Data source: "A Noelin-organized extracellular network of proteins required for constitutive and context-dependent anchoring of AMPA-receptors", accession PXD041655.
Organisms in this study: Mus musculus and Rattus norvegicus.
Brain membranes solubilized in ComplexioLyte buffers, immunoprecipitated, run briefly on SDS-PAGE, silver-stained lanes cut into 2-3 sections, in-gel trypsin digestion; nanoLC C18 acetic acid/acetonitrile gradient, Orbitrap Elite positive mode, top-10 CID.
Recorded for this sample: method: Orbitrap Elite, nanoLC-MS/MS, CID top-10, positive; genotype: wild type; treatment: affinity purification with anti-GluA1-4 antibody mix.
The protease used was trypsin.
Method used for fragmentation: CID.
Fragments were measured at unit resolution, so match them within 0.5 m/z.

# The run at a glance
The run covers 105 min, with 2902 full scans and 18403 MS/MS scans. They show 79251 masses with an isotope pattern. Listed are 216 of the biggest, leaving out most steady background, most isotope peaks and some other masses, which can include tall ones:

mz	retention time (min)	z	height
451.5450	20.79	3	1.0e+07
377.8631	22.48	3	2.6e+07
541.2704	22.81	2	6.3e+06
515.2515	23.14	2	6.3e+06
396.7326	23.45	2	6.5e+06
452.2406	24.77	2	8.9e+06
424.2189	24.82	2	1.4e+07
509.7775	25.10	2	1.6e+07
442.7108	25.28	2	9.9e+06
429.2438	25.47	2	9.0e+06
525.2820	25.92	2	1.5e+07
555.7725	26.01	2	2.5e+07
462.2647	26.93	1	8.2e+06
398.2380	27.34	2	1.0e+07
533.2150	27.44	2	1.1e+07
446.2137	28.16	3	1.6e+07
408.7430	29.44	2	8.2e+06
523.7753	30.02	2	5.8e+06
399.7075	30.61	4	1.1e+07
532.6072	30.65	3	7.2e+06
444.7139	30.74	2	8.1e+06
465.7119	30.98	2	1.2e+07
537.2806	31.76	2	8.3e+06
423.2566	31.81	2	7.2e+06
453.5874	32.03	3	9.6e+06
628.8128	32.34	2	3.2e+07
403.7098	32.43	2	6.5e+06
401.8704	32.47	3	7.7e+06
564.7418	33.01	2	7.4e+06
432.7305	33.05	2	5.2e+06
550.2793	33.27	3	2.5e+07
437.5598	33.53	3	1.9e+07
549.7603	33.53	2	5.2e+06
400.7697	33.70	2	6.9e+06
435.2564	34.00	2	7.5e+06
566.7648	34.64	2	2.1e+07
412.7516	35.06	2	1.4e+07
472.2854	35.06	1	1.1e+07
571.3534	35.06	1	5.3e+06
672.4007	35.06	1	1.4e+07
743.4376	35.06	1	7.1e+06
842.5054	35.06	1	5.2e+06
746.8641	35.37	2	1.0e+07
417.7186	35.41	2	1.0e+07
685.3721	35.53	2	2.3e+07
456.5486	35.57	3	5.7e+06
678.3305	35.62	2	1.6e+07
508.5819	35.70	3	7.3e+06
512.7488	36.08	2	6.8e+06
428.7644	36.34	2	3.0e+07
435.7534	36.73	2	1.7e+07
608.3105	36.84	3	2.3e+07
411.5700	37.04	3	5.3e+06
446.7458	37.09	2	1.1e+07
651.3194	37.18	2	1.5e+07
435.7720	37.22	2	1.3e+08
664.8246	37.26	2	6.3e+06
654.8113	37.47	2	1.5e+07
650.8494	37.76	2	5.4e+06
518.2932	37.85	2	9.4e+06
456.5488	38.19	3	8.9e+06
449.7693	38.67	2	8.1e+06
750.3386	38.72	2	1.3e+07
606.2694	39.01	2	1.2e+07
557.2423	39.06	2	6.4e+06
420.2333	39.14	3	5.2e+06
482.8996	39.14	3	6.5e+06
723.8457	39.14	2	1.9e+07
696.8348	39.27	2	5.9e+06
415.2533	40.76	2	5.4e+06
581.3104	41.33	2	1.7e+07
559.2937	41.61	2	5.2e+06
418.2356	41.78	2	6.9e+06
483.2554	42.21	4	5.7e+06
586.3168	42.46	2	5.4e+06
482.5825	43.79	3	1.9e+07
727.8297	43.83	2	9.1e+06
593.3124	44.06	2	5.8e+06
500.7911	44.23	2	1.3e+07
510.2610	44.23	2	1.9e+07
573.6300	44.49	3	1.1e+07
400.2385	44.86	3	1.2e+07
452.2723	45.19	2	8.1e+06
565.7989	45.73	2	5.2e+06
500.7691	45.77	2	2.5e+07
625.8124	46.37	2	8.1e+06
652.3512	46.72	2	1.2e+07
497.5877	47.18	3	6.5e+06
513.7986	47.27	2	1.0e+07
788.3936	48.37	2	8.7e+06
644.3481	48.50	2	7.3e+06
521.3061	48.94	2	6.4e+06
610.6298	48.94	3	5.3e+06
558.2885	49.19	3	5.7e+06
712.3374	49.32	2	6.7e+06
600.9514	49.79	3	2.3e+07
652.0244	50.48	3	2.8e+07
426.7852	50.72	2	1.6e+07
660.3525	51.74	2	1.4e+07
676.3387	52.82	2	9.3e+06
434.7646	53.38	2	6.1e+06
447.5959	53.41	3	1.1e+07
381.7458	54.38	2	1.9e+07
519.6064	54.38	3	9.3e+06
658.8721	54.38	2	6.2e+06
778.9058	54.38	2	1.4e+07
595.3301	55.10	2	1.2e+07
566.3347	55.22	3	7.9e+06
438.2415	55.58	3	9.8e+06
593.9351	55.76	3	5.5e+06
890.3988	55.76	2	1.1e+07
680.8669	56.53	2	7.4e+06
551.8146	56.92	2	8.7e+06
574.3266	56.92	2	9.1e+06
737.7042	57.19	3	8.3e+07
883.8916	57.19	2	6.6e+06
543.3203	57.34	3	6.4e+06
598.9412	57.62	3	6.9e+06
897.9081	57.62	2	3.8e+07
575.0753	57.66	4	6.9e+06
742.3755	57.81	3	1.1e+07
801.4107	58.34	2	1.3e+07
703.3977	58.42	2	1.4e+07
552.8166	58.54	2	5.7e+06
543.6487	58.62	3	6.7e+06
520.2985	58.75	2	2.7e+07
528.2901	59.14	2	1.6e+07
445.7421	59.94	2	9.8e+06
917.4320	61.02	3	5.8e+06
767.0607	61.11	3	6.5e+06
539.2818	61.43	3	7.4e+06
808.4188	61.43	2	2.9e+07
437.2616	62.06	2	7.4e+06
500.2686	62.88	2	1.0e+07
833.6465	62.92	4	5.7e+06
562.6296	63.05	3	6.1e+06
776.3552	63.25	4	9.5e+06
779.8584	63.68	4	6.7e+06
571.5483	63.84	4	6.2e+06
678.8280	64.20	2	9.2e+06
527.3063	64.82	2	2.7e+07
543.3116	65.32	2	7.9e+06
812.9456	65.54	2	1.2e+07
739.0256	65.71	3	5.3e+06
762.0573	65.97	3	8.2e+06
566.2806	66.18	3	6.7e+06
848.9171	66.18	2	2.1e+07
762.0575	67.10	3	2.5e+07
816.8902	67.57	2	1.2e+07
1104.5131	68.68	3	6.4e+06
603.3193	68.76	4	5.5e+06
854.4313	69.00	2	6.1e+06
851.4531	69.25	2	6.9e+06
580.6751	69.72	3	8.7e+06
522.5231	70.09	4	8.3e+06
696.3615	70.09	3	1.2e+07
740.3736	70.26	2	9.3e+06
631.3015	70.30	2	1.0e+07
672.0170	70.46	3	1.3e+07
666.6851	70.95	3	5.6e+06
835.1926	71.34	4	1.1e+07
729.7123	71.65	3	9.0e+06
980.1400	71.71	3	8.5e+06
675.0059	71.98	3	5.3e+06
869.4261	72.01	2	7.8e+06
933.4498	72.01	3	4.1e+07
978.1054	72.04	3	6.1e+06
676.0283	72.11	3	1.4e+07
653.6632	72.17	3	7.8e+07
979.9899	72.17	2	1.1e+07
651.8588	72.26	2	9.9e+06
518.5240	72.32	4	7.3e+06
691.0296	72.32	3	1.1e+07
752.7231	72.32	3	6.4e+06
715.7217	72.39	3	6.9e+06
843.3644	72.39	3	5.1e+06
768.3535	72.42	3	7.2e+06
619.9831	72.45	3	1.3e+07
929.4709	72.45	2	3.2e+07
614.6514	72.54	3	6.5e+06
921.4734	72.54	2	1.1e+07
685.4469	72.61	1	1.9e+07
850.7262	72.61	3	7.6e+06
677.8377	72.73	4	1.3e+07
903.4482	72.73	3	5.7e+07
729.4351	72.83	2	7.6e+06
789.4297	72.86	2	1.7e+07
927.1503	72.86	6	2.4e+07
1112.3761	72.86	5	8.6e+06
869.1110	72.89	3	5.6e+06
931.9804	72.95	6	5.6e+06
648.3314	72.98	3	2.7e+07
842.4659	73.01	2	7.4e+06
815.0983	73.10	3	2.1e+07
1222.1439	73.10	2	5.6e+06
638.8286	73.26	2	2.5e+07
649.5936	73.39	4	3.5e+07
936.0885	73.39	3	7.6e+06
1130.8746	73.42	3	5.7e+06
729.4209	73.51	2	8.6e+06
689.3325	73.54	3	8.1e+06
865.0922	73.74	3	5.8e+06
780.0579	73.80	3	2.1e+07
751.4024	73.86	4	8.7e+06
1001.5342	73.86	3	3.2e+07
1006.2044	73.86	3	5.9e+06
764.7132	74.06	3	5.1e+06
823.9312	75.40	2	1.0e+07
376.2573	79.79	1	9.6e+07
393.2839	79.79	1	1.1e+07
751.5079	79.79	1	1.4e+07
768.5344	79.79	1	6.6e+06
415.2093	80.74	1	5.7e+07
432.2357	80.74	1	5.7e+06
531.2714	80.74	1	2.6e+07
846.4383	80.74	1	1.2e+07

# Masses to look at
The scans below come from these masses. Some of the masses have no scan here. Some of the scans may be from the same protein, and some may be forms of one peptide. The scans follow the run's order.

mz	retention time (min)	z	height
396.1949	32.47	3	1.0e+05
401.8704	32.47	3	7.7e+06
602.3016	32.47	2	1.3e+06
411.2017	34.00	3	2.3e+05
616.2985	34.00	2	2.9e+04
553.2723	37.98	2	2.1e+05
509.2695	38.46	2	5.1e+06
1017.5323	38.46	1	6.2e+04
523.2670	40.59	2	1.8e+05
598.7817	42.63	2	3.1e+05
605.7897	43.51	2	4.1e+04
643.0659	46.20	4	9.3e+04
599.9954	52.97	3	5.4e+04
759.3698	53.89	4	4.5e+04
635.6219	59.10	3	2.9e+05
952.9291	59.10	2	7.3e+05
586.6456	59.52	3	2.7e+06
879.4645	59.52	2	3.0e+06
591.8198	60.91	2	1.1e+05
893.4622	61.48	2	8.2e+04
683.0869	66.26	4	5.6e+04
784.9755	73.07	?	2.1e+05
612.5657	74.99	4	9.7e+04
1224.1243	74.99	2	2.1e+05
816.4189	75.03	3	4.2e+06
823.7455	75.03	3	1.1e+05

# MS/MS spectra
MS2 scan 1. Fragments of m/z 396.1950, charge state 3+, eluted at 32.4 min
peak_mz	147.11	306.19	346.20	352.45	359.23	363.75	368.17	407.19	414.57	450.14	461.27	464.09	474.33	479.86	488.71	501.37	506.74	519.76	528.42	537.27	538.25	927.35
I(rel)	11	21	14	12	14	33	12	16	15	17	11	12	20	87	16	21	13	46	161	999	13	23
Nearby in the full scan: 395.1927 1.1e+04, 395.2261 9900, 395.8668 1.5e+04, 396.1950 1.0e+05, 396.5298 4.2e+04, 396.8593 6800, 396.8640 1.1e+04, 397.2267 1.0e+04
Top hit: LN[Ammonia-loss]YSDHDVIK
Probability: 75%
Close rivals: other (prob. 25%)
From: AP-2 complex subunit mu (Ap2m1, P84091), if the peptide is right
Fragment ions: 537.27 (y9^2+) | 528.42 (y9-18^2+) | 479.86 (y8-18^2+) | 363.75 (y6^2+) | 927.35 (b8) | 306.19 (y5^2+) | 474.33 (y4) | 359.23 (y3) | 147.11 (y1)

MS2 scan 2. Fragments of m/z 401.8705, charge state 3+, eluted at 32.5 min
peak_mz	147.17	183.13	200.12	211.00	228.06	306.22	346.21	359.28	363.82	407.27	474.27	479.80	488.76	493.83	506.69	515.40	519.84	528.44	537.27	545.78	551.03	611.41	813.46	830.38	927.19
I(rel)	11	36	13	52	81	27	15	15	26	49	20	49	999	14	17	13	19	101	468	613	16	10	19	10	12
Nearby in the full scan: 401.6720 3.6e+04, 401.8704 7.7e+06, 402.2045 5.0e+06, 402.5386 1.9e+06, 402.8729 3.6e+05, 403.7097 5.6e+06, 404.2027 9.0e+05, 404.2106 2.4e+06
Top hit: LNYSDHDVIK
Probability: 99%
Close rivals: none
From: AP-2 complex subunit mu (Ap2m1, P84091)
Fragment ions: 488.76 (y8^2+) | 545.78 (y9^2+) | 228.06 (b2) | 211.00 (b2-17) | 407.27 (y7^2+) | 479.80 (y8-18^2+) | 306.22 (y5^2+) | 363.82 (y6^2+) | 813.46 (y7) | 359.28 (y3) | 147.17 (y1) | 611.41 (y5)

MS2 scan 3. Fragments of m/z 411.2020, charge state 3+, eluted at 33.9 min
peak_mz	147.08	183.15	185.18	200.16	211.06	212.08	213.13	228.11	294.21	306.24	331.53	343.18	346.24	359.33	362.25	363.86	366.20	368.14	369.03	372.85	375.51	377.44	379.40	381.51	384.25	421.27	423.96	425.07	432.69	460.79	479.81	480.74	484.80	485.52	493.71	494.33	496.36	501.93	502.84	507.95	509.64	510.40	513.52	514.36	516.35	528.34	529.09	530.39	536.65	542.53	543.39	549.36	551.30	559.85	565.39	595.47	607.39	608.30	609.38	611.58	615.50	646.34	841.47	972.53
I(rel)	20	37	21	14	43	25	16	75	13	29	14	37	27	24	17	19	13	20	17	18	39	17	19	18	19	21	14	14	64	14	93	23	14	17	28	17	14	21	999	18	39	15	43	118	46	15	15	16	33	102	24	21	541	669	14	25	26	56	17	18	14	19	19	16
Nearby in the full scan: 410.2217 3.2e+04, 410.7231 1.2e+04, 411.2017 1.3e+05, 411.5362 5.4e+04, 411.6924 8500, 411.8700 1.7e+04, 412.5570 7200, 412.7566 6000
Against scan 2, this peptide measures about 27.99 Da heavier. Shared peaks include scan 2's b2, y3 and y5^2+. Moved by the same mass, divided by the ion's charge: that scan's y7^2+ to 421.27, y8^2+ to 502.84, y9^2+ to 559.85.
Top hit: LNYS[Formyl]DHDVIK
Probability: 90%
Close rivals: none
From: AP-2 complex subunit mu (Ap2m1, P84091)
Fragment ions: 502.84 (y8^2+) | 559.85 (y9^2+) | 228.11 (b2) | 211.06 (b2-17) | 306.24 (y5^2+) | 493.71 (y8-18^2+) | 359.33 (y3) | 421.27 (y7^2+)

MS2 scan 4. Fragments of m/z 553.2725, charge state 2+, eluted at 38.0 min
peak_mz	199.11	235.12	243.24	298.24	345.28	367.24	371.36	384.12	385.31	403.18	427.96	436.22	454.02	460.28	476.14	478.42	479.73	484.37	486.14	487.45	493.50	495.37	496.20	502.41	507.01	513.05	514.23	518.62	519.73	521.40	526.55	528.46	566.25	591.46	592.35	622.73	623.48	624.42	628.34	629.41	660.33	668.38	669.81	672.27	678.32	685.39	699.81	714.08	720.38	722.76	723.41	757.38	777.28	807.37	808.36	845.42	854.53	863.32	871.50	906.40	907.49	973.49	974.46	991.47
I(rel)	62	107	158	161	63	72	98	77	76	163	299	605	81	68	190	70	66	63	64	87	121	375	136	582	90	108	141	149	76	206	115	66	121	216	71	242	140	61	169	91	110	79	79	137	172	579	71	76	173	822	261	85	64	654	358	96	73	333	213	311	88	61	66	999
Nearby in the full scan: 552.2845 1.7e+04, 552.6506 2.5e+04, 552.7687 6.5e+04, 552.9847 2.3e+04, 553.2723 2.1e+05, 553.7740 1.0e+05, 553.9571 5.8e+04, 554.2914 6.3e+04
Top hit: TPVSEDMLGR with an M+1 precursor
Probability: 90%
Close rivals: NAGGKVTMDGR (prob. 5%)
The evidence is split between these peptides.
From: V-type proton ATPase subunit B, brain isoform (Atp6v1b2, P62814) (or a close relative)
Fragment ions (best match): 807.37 (y7) | 502.41 (y9^2+) | 808.36 (y7 isotope) | 906.40 (y8) | 476.14 (y4) | 720.38 (y6) | 298.24 (b3) | 514.23 (b5) | 845.42 (a8) | 907.49 (y8 isotope) | 454.02 (y8^2+) | 367.24 (b4-18) | 345.28 (y3) | 199.11 (b2)

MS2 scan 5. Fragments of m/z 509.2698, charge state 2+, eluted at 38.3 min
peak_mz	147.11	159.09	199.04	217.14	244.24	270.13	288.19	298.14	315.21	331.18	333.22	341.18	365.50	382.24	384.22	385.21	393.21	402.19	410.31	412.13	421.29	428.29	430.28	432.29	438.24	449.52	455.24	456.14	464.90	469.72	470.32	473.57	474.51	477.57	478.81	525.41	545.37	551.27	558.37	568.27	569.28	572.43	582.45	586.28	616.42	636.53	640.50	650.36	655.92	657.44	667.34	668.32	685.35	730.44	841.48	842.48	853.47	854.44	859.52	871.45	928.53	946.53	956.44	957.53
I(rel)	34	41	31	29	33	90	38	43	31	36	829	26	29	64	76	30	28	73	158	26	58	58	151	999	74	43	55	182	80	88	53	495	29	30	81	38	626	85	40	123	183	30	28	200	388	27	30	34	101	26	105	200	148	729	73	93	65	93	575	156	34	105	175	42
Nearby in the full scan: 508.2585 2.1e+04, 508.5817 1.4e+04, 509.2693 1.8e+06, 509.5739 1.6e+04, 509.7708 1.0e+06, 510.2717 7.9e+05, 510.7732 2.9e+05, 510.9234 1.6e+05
Top hit: ASENAIVWK
Probability: 99%
Close rivals: none
From: AP-2 complex subunit mu (Ap2m1, P84091)
Fragment ions: 432.29 (y3) | 333.22 (y2) | 730.44 (y6) | 545.37 (y4) | 859.52 (y7) | 473.57 (y8^2+) | 616.42 (y5) | 586.28 (b6) | 668.32 (b7-17) | 569.28 (b6-17) | 456.14 (b5-17) | 871.45 (b8) | 430.28 (y7^2+) | 685.35 (b7) | 568.27 (b6-18) | 946.53 (y8) | 667.34 (b7-18) | 842.48 (y7-17) | 854.44 (b8-17) | 270.13 (b3-18) | 464.90 (y8-18^2+) | 384.22 (b4-18) | 402.19 (b4) | 841.48 (y7-18) | 853.47 (b8-18) | 455.24 (b5-18) | 288.19 (b3) | 147.11 (y1) | 928.53 (y8-18) | 315.21 (y2-18)

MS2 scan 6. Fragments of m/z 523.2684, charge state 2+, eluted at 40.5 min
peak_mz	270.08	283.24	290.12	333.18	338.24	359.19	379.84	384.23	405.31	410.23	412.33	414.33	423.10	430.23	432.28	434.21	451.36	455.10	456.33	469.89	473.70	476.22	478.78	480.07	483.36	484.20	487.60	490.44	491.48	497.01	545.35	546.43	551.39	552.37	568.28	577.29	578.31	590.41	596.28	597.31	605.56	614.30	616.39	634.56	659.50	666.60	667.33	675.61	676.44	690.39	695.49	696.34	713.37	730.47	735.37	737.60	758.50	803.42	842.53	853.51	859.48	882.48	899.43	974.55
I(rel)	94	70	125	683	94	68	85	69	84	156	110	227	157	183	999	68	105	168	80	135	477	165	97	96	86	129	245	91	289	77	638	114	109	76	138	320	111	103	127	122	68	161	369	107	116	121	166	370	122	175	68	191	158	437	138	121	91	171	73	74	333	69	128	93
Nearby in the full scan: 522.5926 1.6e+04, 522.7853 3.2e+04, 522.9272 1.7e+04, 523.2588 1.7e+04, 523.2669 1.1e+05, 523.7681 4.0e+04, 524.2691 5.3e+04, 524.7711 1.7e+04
Compared with scan 5, this peptide measures about 28.00 Da heavier. Recurring here: scan 5's y2, y3, y4, y5, y6 and y7. Shifted by that mass: that scan's b6 to 614.30, b7 to 713.37, b8 to 899.43, y8 to 974.55.
Top hit: AS[Formyl]ENAIVWK
Probability: 80%
Close rivals: [Formyl]-ASENAIVWK (prob. 5%)
The peaks do not settle the modification site.
From: AP-2 complex subunit mu (Ap2m1, P84091)
Fragment ions (best match): 432.28 (y3) | 333.18 (y2) | 545.35 (y4) | 730.47 (y6) | 616.39 (y5) | 859.48 (y7) | 696.34 (b7-17) | 430.23 (b4 or y7^2+) | 614.30 (b6) | 713.37 (b7) | 484.20 (b5-17) | 899.43 (b8) | 596.28 (b6-18) | 546.43 (y4 isotope) | 974.55 (y8) | 842.53 (y7-17) | 882.48 (b8-17) | 695.49 (b7-18)

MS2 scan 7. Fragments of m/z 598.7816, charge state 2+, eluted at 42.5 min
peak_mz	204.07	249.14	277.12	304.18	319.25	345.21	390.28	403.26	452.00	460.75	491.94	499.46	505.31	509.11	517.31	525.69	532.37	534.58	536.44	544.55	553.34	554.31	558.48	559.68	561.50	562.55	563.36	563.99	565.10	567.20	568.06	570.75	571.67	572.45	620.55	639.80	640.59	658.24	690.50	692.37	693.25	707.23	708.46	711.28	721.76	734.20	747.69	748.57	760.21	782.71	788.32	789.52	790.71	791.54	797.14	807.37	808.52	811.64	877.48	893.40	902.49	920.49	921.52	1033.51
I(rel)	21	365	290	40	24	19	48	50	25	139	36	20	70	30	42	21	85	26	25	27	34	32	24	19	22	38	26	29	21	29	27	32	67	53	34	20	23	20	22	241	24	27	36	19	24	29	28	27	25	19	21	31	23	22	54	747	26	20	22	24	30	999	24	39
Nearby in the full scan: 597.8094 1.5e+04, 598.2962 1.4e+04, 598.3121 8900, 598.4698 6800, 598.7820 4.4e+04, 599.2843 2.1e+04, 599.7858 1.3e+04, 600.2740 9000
Top hit: YLIDC[Carbamidomethyl]EVER
Probability: 99%
Close rivals: none
From: Glutamate receptor 3 (Gria3, Q9Z2W9)
Fragment ions: 920.49 (y7) | 807.37 (y6) | 249.14 (a2) | 277.12 (b2) | 692.37 (y5) | 460.75 (y7^2+) | 532.37 (y4) | 505.31 (b4) | 403.26 (y3) | 390.28 (b3) | 517.31 (y8^2+) | 304.18 (y2) | 1033.51 (y8) | 902.49 (y7-18) | 808.52 (y6 isotope) | 693.25 (y5 isotope) | 893.40 (b7) | 921.52 (y7 isotope)

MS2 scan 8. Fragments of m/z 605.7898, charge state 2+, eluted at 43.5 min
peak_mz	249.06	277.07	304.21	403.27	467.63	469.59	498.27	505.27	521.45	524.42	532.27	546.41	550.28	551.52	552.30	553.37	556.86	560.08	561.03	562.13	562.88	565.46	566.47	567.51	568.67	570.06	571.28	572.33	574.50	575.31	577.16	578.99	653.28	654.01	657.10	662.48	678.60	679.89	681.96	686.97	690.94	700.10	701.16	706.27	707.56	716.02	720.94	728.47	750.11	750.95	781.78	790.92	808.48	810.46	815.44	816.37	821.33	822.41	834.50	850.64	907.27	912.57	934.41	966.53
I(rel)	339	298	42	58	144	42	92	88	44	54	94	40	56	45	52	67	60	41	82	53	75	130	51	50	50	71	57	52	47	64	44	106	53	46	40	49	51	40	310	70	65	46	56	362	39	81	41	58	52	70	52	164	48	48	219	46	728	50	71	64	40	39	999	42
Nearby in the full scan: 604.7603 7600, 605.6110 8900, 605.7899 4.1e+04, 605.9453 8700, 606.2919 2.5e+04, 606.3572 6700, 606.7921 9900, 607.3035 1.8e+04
Relative to scan 7, this peptide measures about 14.02 Da heavier. Recurring here: scan 7's b2, b4, y2, y3 and y4. Moved by the same mass, divided by the ion's charge: scan 7's y5 to 706.27, y6 to 821.33, y7 to 934.41, y7^2+ to 467.63.
Top hit: YLIDC[Propionamide]EVER
Probability: 90%
Close rivals: none
From: Glutamate receptor 3 (Gria3, Q9Z2W9)
Fragment ions: 934.41 (y7) | 821.33 (y6) | 706.27 (y5) | 249.06 (a2) | 277.07 (b2) | 467.63 (y7^2+) | 532.27 (y4) | 505.27 (b4) | 403.27 (y3) | 822.41 (y6 isotope) | 808.48 (b6) | 304.21 (y2)

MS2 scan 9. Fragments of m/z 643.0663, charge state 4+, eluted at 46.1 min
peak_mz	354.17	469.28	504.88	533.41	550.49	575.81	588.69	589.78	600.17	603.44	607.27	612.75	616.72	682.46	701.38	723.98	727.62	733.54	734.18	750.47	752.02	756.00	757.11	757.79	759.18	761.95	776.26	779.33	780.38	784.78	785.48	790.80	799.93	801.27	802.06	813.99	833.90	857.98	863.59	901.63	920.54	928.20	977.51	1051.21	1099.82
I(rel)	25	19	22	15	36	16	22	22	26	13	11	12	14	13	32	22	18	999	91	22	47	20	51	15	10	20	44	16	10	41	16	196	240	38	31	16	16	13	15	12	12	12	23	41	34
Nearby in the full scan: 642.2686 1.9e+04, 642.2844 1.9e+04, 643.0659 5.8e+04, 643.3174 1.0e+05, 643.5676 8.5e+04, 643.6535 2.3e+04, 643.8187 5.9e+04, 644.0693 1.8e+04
Top hit: ATAGAPPDSSLVTYELHSRPEQDK
Probability: 98%
Close rivals: none
From: Dynactin subunit 2 (Dctn2, Q99KJ8)
Fragment ions: 733.54 (y19^3+) | 799.93 (y22^3+) | 757.11 (y20^3+) | 752.02 (y12^2+) | 776.26 (y21^3+) | 1051.21 (y18^2+) | 801.27 (y13^2+) | 1099.82 (y19^2+) | 354.17 (b5-18) | 977.51 (b19^2+) | 750.47 (b9-18)

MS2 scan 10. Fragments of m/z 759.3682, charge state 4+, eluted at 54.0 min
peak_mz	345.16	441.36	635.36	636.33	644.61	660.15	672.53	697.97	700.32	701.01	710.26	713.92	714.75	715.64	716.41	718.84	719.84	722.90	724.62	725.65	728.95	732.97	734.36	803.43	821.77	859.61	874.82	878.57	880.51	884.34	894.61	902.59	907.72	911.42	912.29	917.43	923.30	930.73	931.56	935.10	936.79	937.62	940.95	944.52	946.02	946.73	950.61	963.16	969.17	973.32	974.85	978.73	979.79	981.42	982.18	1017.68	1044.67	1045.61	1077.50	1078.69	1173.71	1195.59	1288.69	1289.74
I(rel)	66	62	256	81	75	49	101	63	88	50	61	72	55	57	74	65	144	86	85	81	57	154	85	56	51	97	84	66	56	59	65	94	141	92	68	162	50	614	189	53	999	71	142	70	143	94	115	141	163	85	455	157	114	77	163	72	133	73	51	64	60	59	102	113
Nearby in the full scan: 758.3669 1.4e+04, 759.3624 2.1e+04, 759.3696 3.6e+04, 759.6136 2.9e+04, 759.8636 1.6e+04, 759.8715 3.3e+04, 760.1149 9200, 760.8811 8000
Top hit: no reliable match

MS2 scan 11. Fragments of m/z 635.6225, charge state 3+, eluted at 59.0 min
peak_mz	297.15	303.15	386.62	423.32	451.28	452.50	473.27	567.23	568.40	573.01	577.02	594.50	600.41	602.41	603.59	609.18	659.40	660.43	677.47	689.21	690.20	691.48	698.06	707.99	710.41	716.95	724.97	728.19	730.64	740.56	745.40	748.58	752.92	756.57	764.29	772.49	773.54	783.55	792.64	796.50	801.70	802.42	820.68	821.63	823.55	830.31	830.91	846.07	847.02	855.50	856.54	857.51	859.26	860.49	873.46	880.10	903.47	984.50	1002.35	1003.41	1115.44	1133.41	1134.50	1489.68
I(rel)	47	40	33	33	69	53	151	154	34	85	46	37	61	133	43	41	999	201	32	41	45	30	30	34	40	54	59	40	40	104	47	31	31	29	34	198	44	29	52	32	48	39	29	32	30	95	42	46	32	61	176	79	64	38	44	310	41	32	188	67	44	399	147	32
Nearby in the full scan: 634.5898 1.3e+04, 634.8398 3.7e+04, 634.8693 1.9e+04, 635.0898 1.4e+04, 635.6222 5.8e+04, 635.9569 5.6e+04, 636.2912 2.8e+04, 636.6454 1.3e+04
Top hit: TGYESGDYEMLGEGLGVK
Probability: 99%
Close rivals: none
From: Dynactin subunit 2 (Dctn2, Q99KJ8)
Fragment ions: 659.40 (y7) | 1133.41 (b10) | 880.10 (b17^2+) | 660.43 (y7 isotope) | 772.49 (y8) | 1002.35 (b9) | 567.23 (b10^2+ or a6) | 473.27 (y5) | 1134.50 (b10 isotope) | 602.41 (y6) | 830.31 (b16^2+) | 451.28 (b4) | 1003.41 (b9 isotope) | 716.95 (b13^2+) | 745.40 (b14^2+) | 773.54 (y8 isotope) | 1115.44 (b10-18) | 873.46 (b8) | 603.59 (y6 isotope) | 903.47 (y9) | 303.15 (y3) | 710.41 (b7) | 1489.68 (b14)

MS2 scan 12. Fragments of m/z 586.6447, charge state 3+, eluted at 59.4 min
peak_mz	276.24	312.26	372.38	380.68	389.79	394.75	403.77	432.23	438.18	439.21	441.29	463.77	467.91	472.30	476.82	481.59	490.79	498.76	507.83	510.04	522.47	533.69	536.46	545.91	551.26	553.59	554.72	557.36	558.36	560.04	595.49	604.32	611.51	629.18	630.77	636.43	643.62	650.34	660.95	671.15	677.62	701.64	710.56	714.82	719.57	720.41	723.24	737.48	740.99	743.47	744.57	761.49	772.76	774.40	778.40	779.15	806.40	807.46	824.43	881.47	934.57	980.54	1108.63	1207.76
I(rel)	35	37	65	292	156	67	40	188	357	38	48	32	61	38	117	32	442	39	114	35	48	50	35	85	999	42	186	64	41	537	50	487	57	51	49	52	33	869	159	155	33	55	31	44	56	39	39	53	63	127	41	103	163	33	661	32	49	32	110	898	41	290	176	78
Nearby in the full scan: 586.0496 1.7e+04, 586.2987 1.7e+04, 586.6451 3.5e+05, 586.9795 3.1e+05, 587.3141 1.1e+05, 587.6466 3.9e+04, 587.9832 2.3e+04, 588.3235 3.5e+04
Top hit: IPTPLNTSGVQVIC[Carbamidomethyl]MK
Probability: 99%
Close rivals: none
From: AP-2 complex subunit mu (Ap2m1, P84091)
Fragment ions: 551.26 (y4) | 881.47 (b9) | 650.34 (y5) | 778.40 (y6) | 604.32 (b12^2+) | 490.79 (b10^2+) | 438.18 (y3) | 980.54 (b10) | 432.23 (b9-18^2+) | 554.72 (b11^2+) | 1108.63 (b11) | 660.95 (b13^2+) | 389.79 (y6^2+) | 824.43 (b8) | 545.91 (b11-18^2+) | 1207.76 (b12) | 740.99 (b14^2+) | 467.91 (y8^2+) | 737.48 (b7) | 636.43 (b6) | 522.47 (b5) | 441.29 (b9^2+) | 934.57 (y8) | 403.77 (b8-18^2+) | 312.26 (b3) | 276.24 (y4^2+) | 774.40 (y14^2+)

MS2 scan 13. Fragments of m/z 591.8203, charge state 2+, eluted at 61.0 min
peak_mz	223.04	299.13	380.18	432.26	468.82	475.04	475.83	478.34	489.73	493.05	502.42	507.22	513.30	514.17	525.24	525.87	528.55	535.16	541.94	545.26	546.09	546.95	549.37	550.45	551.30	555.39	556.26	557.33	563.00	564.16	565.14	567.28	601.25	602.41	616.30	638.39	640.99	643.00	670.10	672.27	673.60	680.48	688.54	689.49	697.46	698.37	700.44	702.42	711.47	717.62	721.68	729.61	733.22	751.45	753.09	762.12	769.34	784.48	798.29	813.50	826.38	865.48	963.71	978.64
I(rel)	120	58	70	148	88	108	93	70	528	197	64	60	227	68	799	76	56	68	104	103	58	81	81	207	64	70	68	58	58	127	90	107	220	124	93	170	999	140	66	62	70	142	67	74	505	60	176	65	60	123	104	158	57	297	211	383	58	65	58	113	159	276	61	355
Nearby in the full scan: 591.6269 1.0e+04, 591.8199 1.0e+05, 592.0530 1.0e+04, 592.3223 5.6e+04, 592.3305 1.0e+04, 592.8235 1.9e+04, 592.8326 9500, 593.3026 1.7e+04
Top hit: LLGPDAAINLAD
Probability: 90%
Close rivals: none
From: Dynactin subunit 2 (Dctn2, Q99KJ8)
Fragment ions: 978.64 (b10) | 751.45 (b8) | 865.48 (b9) | 638.39 (b7) | 432.26 (y4) | 567.28 (b6) | 545.26 (y5) | 616.30 (y6) | 549.37 (b6-18) | 478.34 (b5-18) | 784.48 (y8-18)

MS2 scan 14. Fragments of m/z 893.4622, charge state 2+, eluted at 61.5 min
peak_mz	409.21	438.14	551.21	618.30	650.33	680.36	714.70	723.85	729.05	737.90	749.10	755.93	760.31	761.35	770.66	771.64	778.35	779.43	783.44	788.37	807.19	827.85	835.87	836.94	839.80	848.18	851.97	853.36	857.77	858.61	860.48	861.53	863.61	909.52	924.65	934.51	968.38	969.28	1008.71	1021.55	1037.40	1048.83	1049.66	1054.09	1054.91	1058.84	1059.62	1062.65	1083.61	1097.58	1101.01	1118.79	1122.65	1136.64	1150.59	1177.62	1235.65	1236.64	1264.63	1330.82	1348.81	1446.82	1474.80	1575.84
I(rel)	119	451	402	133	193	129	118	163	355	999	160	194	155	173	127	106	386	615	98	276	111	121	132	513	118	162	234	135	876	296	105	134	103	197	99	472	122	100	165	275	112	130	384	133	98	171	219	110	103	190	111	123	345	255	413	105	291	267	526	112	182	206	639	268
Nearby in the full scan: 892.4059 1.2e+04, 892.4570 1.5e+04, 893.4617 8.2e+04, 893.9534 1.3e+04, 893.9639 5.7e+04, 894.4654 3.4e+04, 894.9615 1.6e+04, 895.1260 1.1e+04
Compared with scan 12, this peptide measures about 28.00 Da heavier. The peaks in common include that scan's y3, y4, y5, y6 and y8. Shifted by that mass, divided by the ion's charge: that scan's b9 to 909.52, b10 to 1008.71, b11 to 1136.64, b12 to 1235.65, y14^2+ to 788.37.
Top hit: IPTPLNT[Formyl]SGVQVIC[Carbamidomethyl]MK
Probability: 60%
Close rivals: IPTPLNTS[Formyl]GVQVIC[Carbamidomethyl]MK (prob. 25%); other (prob. 15%)
The peaks do not settle the modification site.
From: AP-2 complex subunit mu (Ap2m1, P84091)
Fragment ions (best match): 737.90 (y13^2+) | 1474.80 (y13) | 779.43 (y14-18^2+) | 1264.63 (y11) | 836.94 (y15^2+) | 934.51 (y8) | 438.14 (y3) | 1150.59 (y10) | 551.21 (y4) | 778.35 (y6) | 729.05 (y13-18^2+) | 1235.65 (b12) | 788.37 (y14^2+) | 1021.55 (y9) | 1575.84 (y14) | 1236.64 (b12 isotope) | 1136.64 (b11) | 909.52 (b9) | 650.33 (y5) | 1348.81 (b13) | 761.35 (y6-17) | 1008.71 (b10) | 618.30 (b6-18) | 409.21 (b4) | 1330.82 (b13-18) | 860.48 (y7-17)

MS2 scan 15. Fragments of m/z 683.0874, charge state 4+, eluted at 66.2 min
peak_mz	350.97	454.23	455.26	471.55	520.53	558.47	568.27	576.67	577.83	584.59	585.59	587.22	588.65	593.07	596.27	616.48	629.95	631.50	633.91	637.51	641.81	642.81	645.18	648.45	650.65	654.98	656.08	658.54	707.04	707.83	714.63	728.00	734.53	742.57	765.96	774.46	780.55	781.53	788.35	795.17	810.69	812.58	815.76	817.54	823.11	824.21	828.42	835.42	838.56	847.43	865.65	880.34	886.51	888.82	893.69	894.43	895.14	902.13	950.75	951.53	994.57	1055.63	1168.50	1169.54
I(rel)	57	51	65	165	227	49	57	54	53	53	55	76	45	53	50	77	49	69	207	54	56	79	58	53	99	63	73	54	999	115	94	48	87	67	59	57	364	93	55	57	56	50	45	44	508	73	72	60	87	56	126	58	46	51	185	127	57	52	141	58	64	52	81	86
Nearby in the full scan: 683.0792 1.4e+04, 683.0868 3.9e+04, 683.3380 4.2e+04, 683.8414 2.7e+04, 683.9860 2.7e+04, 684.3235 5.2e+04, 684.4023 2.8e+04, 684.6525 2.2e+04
Top hit: DRIAHTYNLSTWVETGGSGVQGQPR
Probability: 35%
Close rivals: other (prob. 65%)
From: Large ribosomal subunit protein eL33 (A0ABK0LX83, Rattus norvegicus), if the peptide is right
Fragment ions: 823.11 (y16^2+) | 894.43 (b15^2+) | 828.42 (y8)

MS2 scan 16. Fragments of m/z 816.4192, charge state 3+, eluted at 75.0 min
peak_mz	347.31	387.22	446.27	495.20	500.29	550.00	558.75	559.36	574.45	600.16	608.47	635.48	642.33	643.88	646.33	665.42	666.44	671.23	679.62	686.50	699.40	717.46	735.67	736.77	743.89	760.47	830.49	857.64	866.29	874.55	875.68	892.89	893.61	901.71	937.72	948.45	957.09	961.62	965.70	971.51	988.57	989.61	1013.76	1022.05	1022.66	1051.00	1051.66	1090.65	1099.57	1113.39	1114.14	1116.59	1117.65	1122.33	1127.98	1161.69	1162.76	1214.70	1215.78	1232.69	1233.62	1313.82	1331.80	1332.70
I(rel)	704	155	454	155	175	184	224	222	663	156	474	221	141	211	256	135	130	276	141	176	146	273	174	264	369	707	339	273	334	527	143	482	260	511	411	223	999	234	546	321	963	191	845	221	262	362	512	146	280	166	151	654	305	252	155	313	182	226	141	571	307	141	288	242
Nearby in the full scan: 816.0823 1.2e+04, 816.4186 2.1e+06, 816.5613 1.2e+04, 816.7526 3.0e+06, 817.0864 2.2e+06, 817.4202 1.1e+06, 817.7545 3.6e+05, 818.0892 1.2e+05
Top hit: GFSILQAIMEAAVQNNWQVTAR
Probability: 99%
Close rivals: none
From: Glutamate receptor 3 (Gria3, Q9Z2W9)
Fragment ions: 988.57 (y8) | 760.47 (y6) | 347.31 (y3) | 574.45 (y5) | 1116.59 (y9) | 1232.69 (b12) | 965.70 (y17^2+) | 874.55 (y7) | 901.71 (y16^2+) | 446.27 (y4) | 937.72 (b17^2+) | 743.89 (y13^2+) | 1051.00 (b19^2+) | 830.49 (b8) | 866.29 (y15^2+) | 1161.69 (b11) | 1233.62 (b12 isotope) | 1117.65 (y9 isotope) | 1331.80 (b13) | 1099.57 (y9-17) | 717.46 (b7) | 646.33 (b6) | 1122.33 (y20^2+) | 1332.70 (b13 isotope) | 961.62 (b9) | 1214.70 (b12-18) | 1022.05 (y18^2+) | 643.88 (y11^2+) | 989.61 (y8 isotope) | 1162.76 (b11 isotope) | 500.29 (b5-18) | 387.22 (b4-18) | 699.40 (b7-18) | 1090.65 (b10) | 875.68 (y7 isotope) | 679.62 (y12^2+)

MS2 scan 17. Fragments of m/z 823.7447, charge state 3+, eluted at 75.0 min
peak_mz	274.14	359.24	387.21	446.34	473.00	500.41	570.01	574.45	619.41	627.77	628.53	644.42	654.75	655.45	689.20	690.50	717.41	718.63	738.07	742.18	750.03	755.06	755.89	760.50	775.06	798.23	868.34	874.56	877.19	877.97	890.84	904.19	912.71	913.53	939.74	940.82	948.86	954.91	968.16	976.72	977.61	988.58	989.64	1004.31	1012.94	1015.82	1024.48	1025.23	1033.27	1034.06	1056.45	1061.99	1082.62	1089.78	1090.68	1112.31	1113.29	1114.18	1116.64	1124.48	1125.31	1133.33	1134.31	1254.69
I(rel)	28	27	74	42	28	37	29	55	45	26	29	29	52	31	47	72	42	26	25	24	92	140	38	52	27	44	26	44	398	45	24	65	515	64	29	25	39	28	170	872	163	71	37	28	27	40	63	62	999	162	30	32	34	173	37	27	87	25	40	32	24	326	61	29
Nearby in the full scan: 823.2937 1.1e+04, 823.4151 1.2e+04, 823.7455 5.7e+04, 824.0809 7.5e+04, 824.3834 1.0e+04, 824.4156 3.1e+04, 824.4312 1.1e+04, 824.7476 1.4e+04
Top hit: unassigned

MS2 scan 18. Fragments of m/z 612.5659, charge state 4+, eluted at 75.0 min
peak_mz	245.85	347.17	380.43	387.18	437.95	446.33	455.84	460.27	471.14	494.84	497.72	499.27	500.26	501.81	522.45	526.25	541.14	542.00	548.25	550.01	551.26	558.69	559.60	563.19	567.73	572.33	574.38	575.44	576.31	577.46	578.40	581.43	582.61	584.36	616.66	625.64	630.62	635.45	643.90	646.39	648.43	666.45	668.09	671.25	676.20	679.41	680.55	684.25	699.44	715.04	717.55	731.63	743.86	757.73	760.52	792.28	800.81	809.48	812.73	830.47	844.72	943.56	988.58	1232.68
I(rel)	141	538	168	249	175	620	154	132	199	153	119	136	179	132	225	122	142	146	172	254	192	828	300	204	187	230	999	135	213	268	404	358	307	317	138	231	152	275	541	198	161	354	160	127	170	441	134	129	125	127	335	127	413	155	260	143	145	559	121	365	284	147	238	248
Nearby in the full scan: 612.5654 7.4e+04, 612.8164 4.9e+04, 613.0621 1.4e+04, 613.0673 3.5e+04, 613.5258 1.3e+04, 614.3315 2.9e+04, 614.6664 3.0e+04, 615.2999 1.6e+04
The same neutral mass as scan 16, in a different charge state and at about the same time. The peaks in common include that scan's y3, y4, y5, y6, y8, y11^2+, y12^2+ and y13^2+.
Top hit: GFSILQAIMEAAVQNNWQVTAR
Probability: 99%
Close rivals: none
From: Glutamate receptor 3 (Gria3, Q9Z2W9)
Fragment ions: 574.38 (y5) | 446.33 (y4) | 809.48 (y14^2+) | 643.90 (y11^2+) | 347.17 (y3) | 679.41 (y12^2+) | 743.86 (y13^2+) | 830.47 (b8) | 581.43 (b11^2+) | 666.45 (b13^2+) | 717.55 (b7) | 844.72 (b16^2+) | 760.52 (y6) | 1232.68 (b12) | 988.58 (y8) | 572.33 (b11-18^2+) | 646.39 (b6) | 500.26 (b5-18) | 437.95 (y7^2+) | 494.84 (y8^2+) | 943.56 (b9-18) | 575.44 (y5 isotope) | 699.44 (b7-18)

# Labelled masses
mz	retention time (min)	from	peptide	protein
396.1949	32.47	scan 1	LN[Ammonia-loss]YSDHDVIK (uncertain)	Ap2m1, if the peptide is right
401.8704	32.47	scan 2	LNYSDHDVIK	Ap2m1
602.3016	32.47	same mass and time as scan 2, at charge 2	LNYSDHDVIK	Ap2m1
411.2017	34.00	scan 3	LNYS[Formyl]DHDVIK	Ap2m1
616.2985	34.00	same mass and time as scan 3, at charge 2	LNYS[Formyl]DHDVIK	Ap2m1
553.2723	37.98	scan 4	TPVSEDMLGR with an M+1 precursor	Atp6v1b2 (or a close relative)
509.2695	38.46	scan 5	ASENAIVWK	Ap2m1
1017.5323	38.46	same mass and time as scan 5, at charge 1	ASENAIVWK	Ap2m1
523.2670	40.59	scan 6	AS[Formyl]ENAIVWK (site uncertain)	Ap2m1
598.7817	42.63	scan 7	YLIDC[Carbamidomethyl]EVER	Gria3
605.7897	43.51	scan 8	YLIDC[Propionamide]EVER	Gria3
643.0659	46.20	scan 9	ATAGAPPDSSLVTYELHSRPEQDK	Dctn2
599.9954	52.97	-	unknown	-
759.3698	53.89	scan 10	unknown	-
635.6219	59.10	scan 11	TGYESGDYEMLGEGLGVK	Dctn2
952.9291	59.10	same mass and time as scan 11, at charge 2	TGYESGDYEMLGEGLGVK	Dctn2
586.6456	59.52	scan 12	IPTPLNTSGVQVIC[Carbamidomethyl]MK	Ap2m1
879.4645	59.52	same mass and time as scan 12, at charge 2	IPTPLNTSGVQVIC[Carbamidomethyl]MK	Ap2m1
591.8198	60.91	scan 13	LLGPDAAINLAD	Dctn2
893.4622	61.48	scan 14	IPTPLNT[Formyl]SGVQVIC[Carbamidomethyl]MK (site uncertain)	Ap2m1
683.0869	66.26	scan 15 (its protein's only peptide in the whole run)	DRIAHTYNLSTWVETGGSGVQGQPR (only a guess)	Large ribosomal subunit protein eL33 (A0ABK0LX83), if the peptide is right (rests on one peptide)
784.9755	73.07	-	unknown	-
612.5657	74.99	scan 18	GFSILQAIMEAAVQNNWQVTAR	Gria3
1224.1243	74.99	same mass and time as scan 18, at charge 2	GFSILQAIMEAAVQNNWQVTAR	Gria3
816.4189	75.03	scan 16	GFSILQAIMEAAVQNNWQVTAR	Gria3
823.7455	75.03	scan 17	unknown	-

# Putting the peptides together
- Scans 2, 3, 5, 6, 12 and 14: 3 peptides of AP-2 complex subunit mu (Ap2m1, P84091). These scans cover residues 324-339, 346-354 and 411-420 of its 435 residues. Scan 1 may belong here too.
- Scans 7, 8, 16 and 18: 2 peptides of Glutamate receptor 3 (Gria3, Q9Z2W9). These scans cover residues 164-185 and 211-219 of its 888 residues.
- Scans 9, 11 and 13: 3 peptides of Dynactin subunit 2 (Dctn2, Q99KJ8). These scans cover residues 79-96, 157-168 and 195-218 of its 402 residues.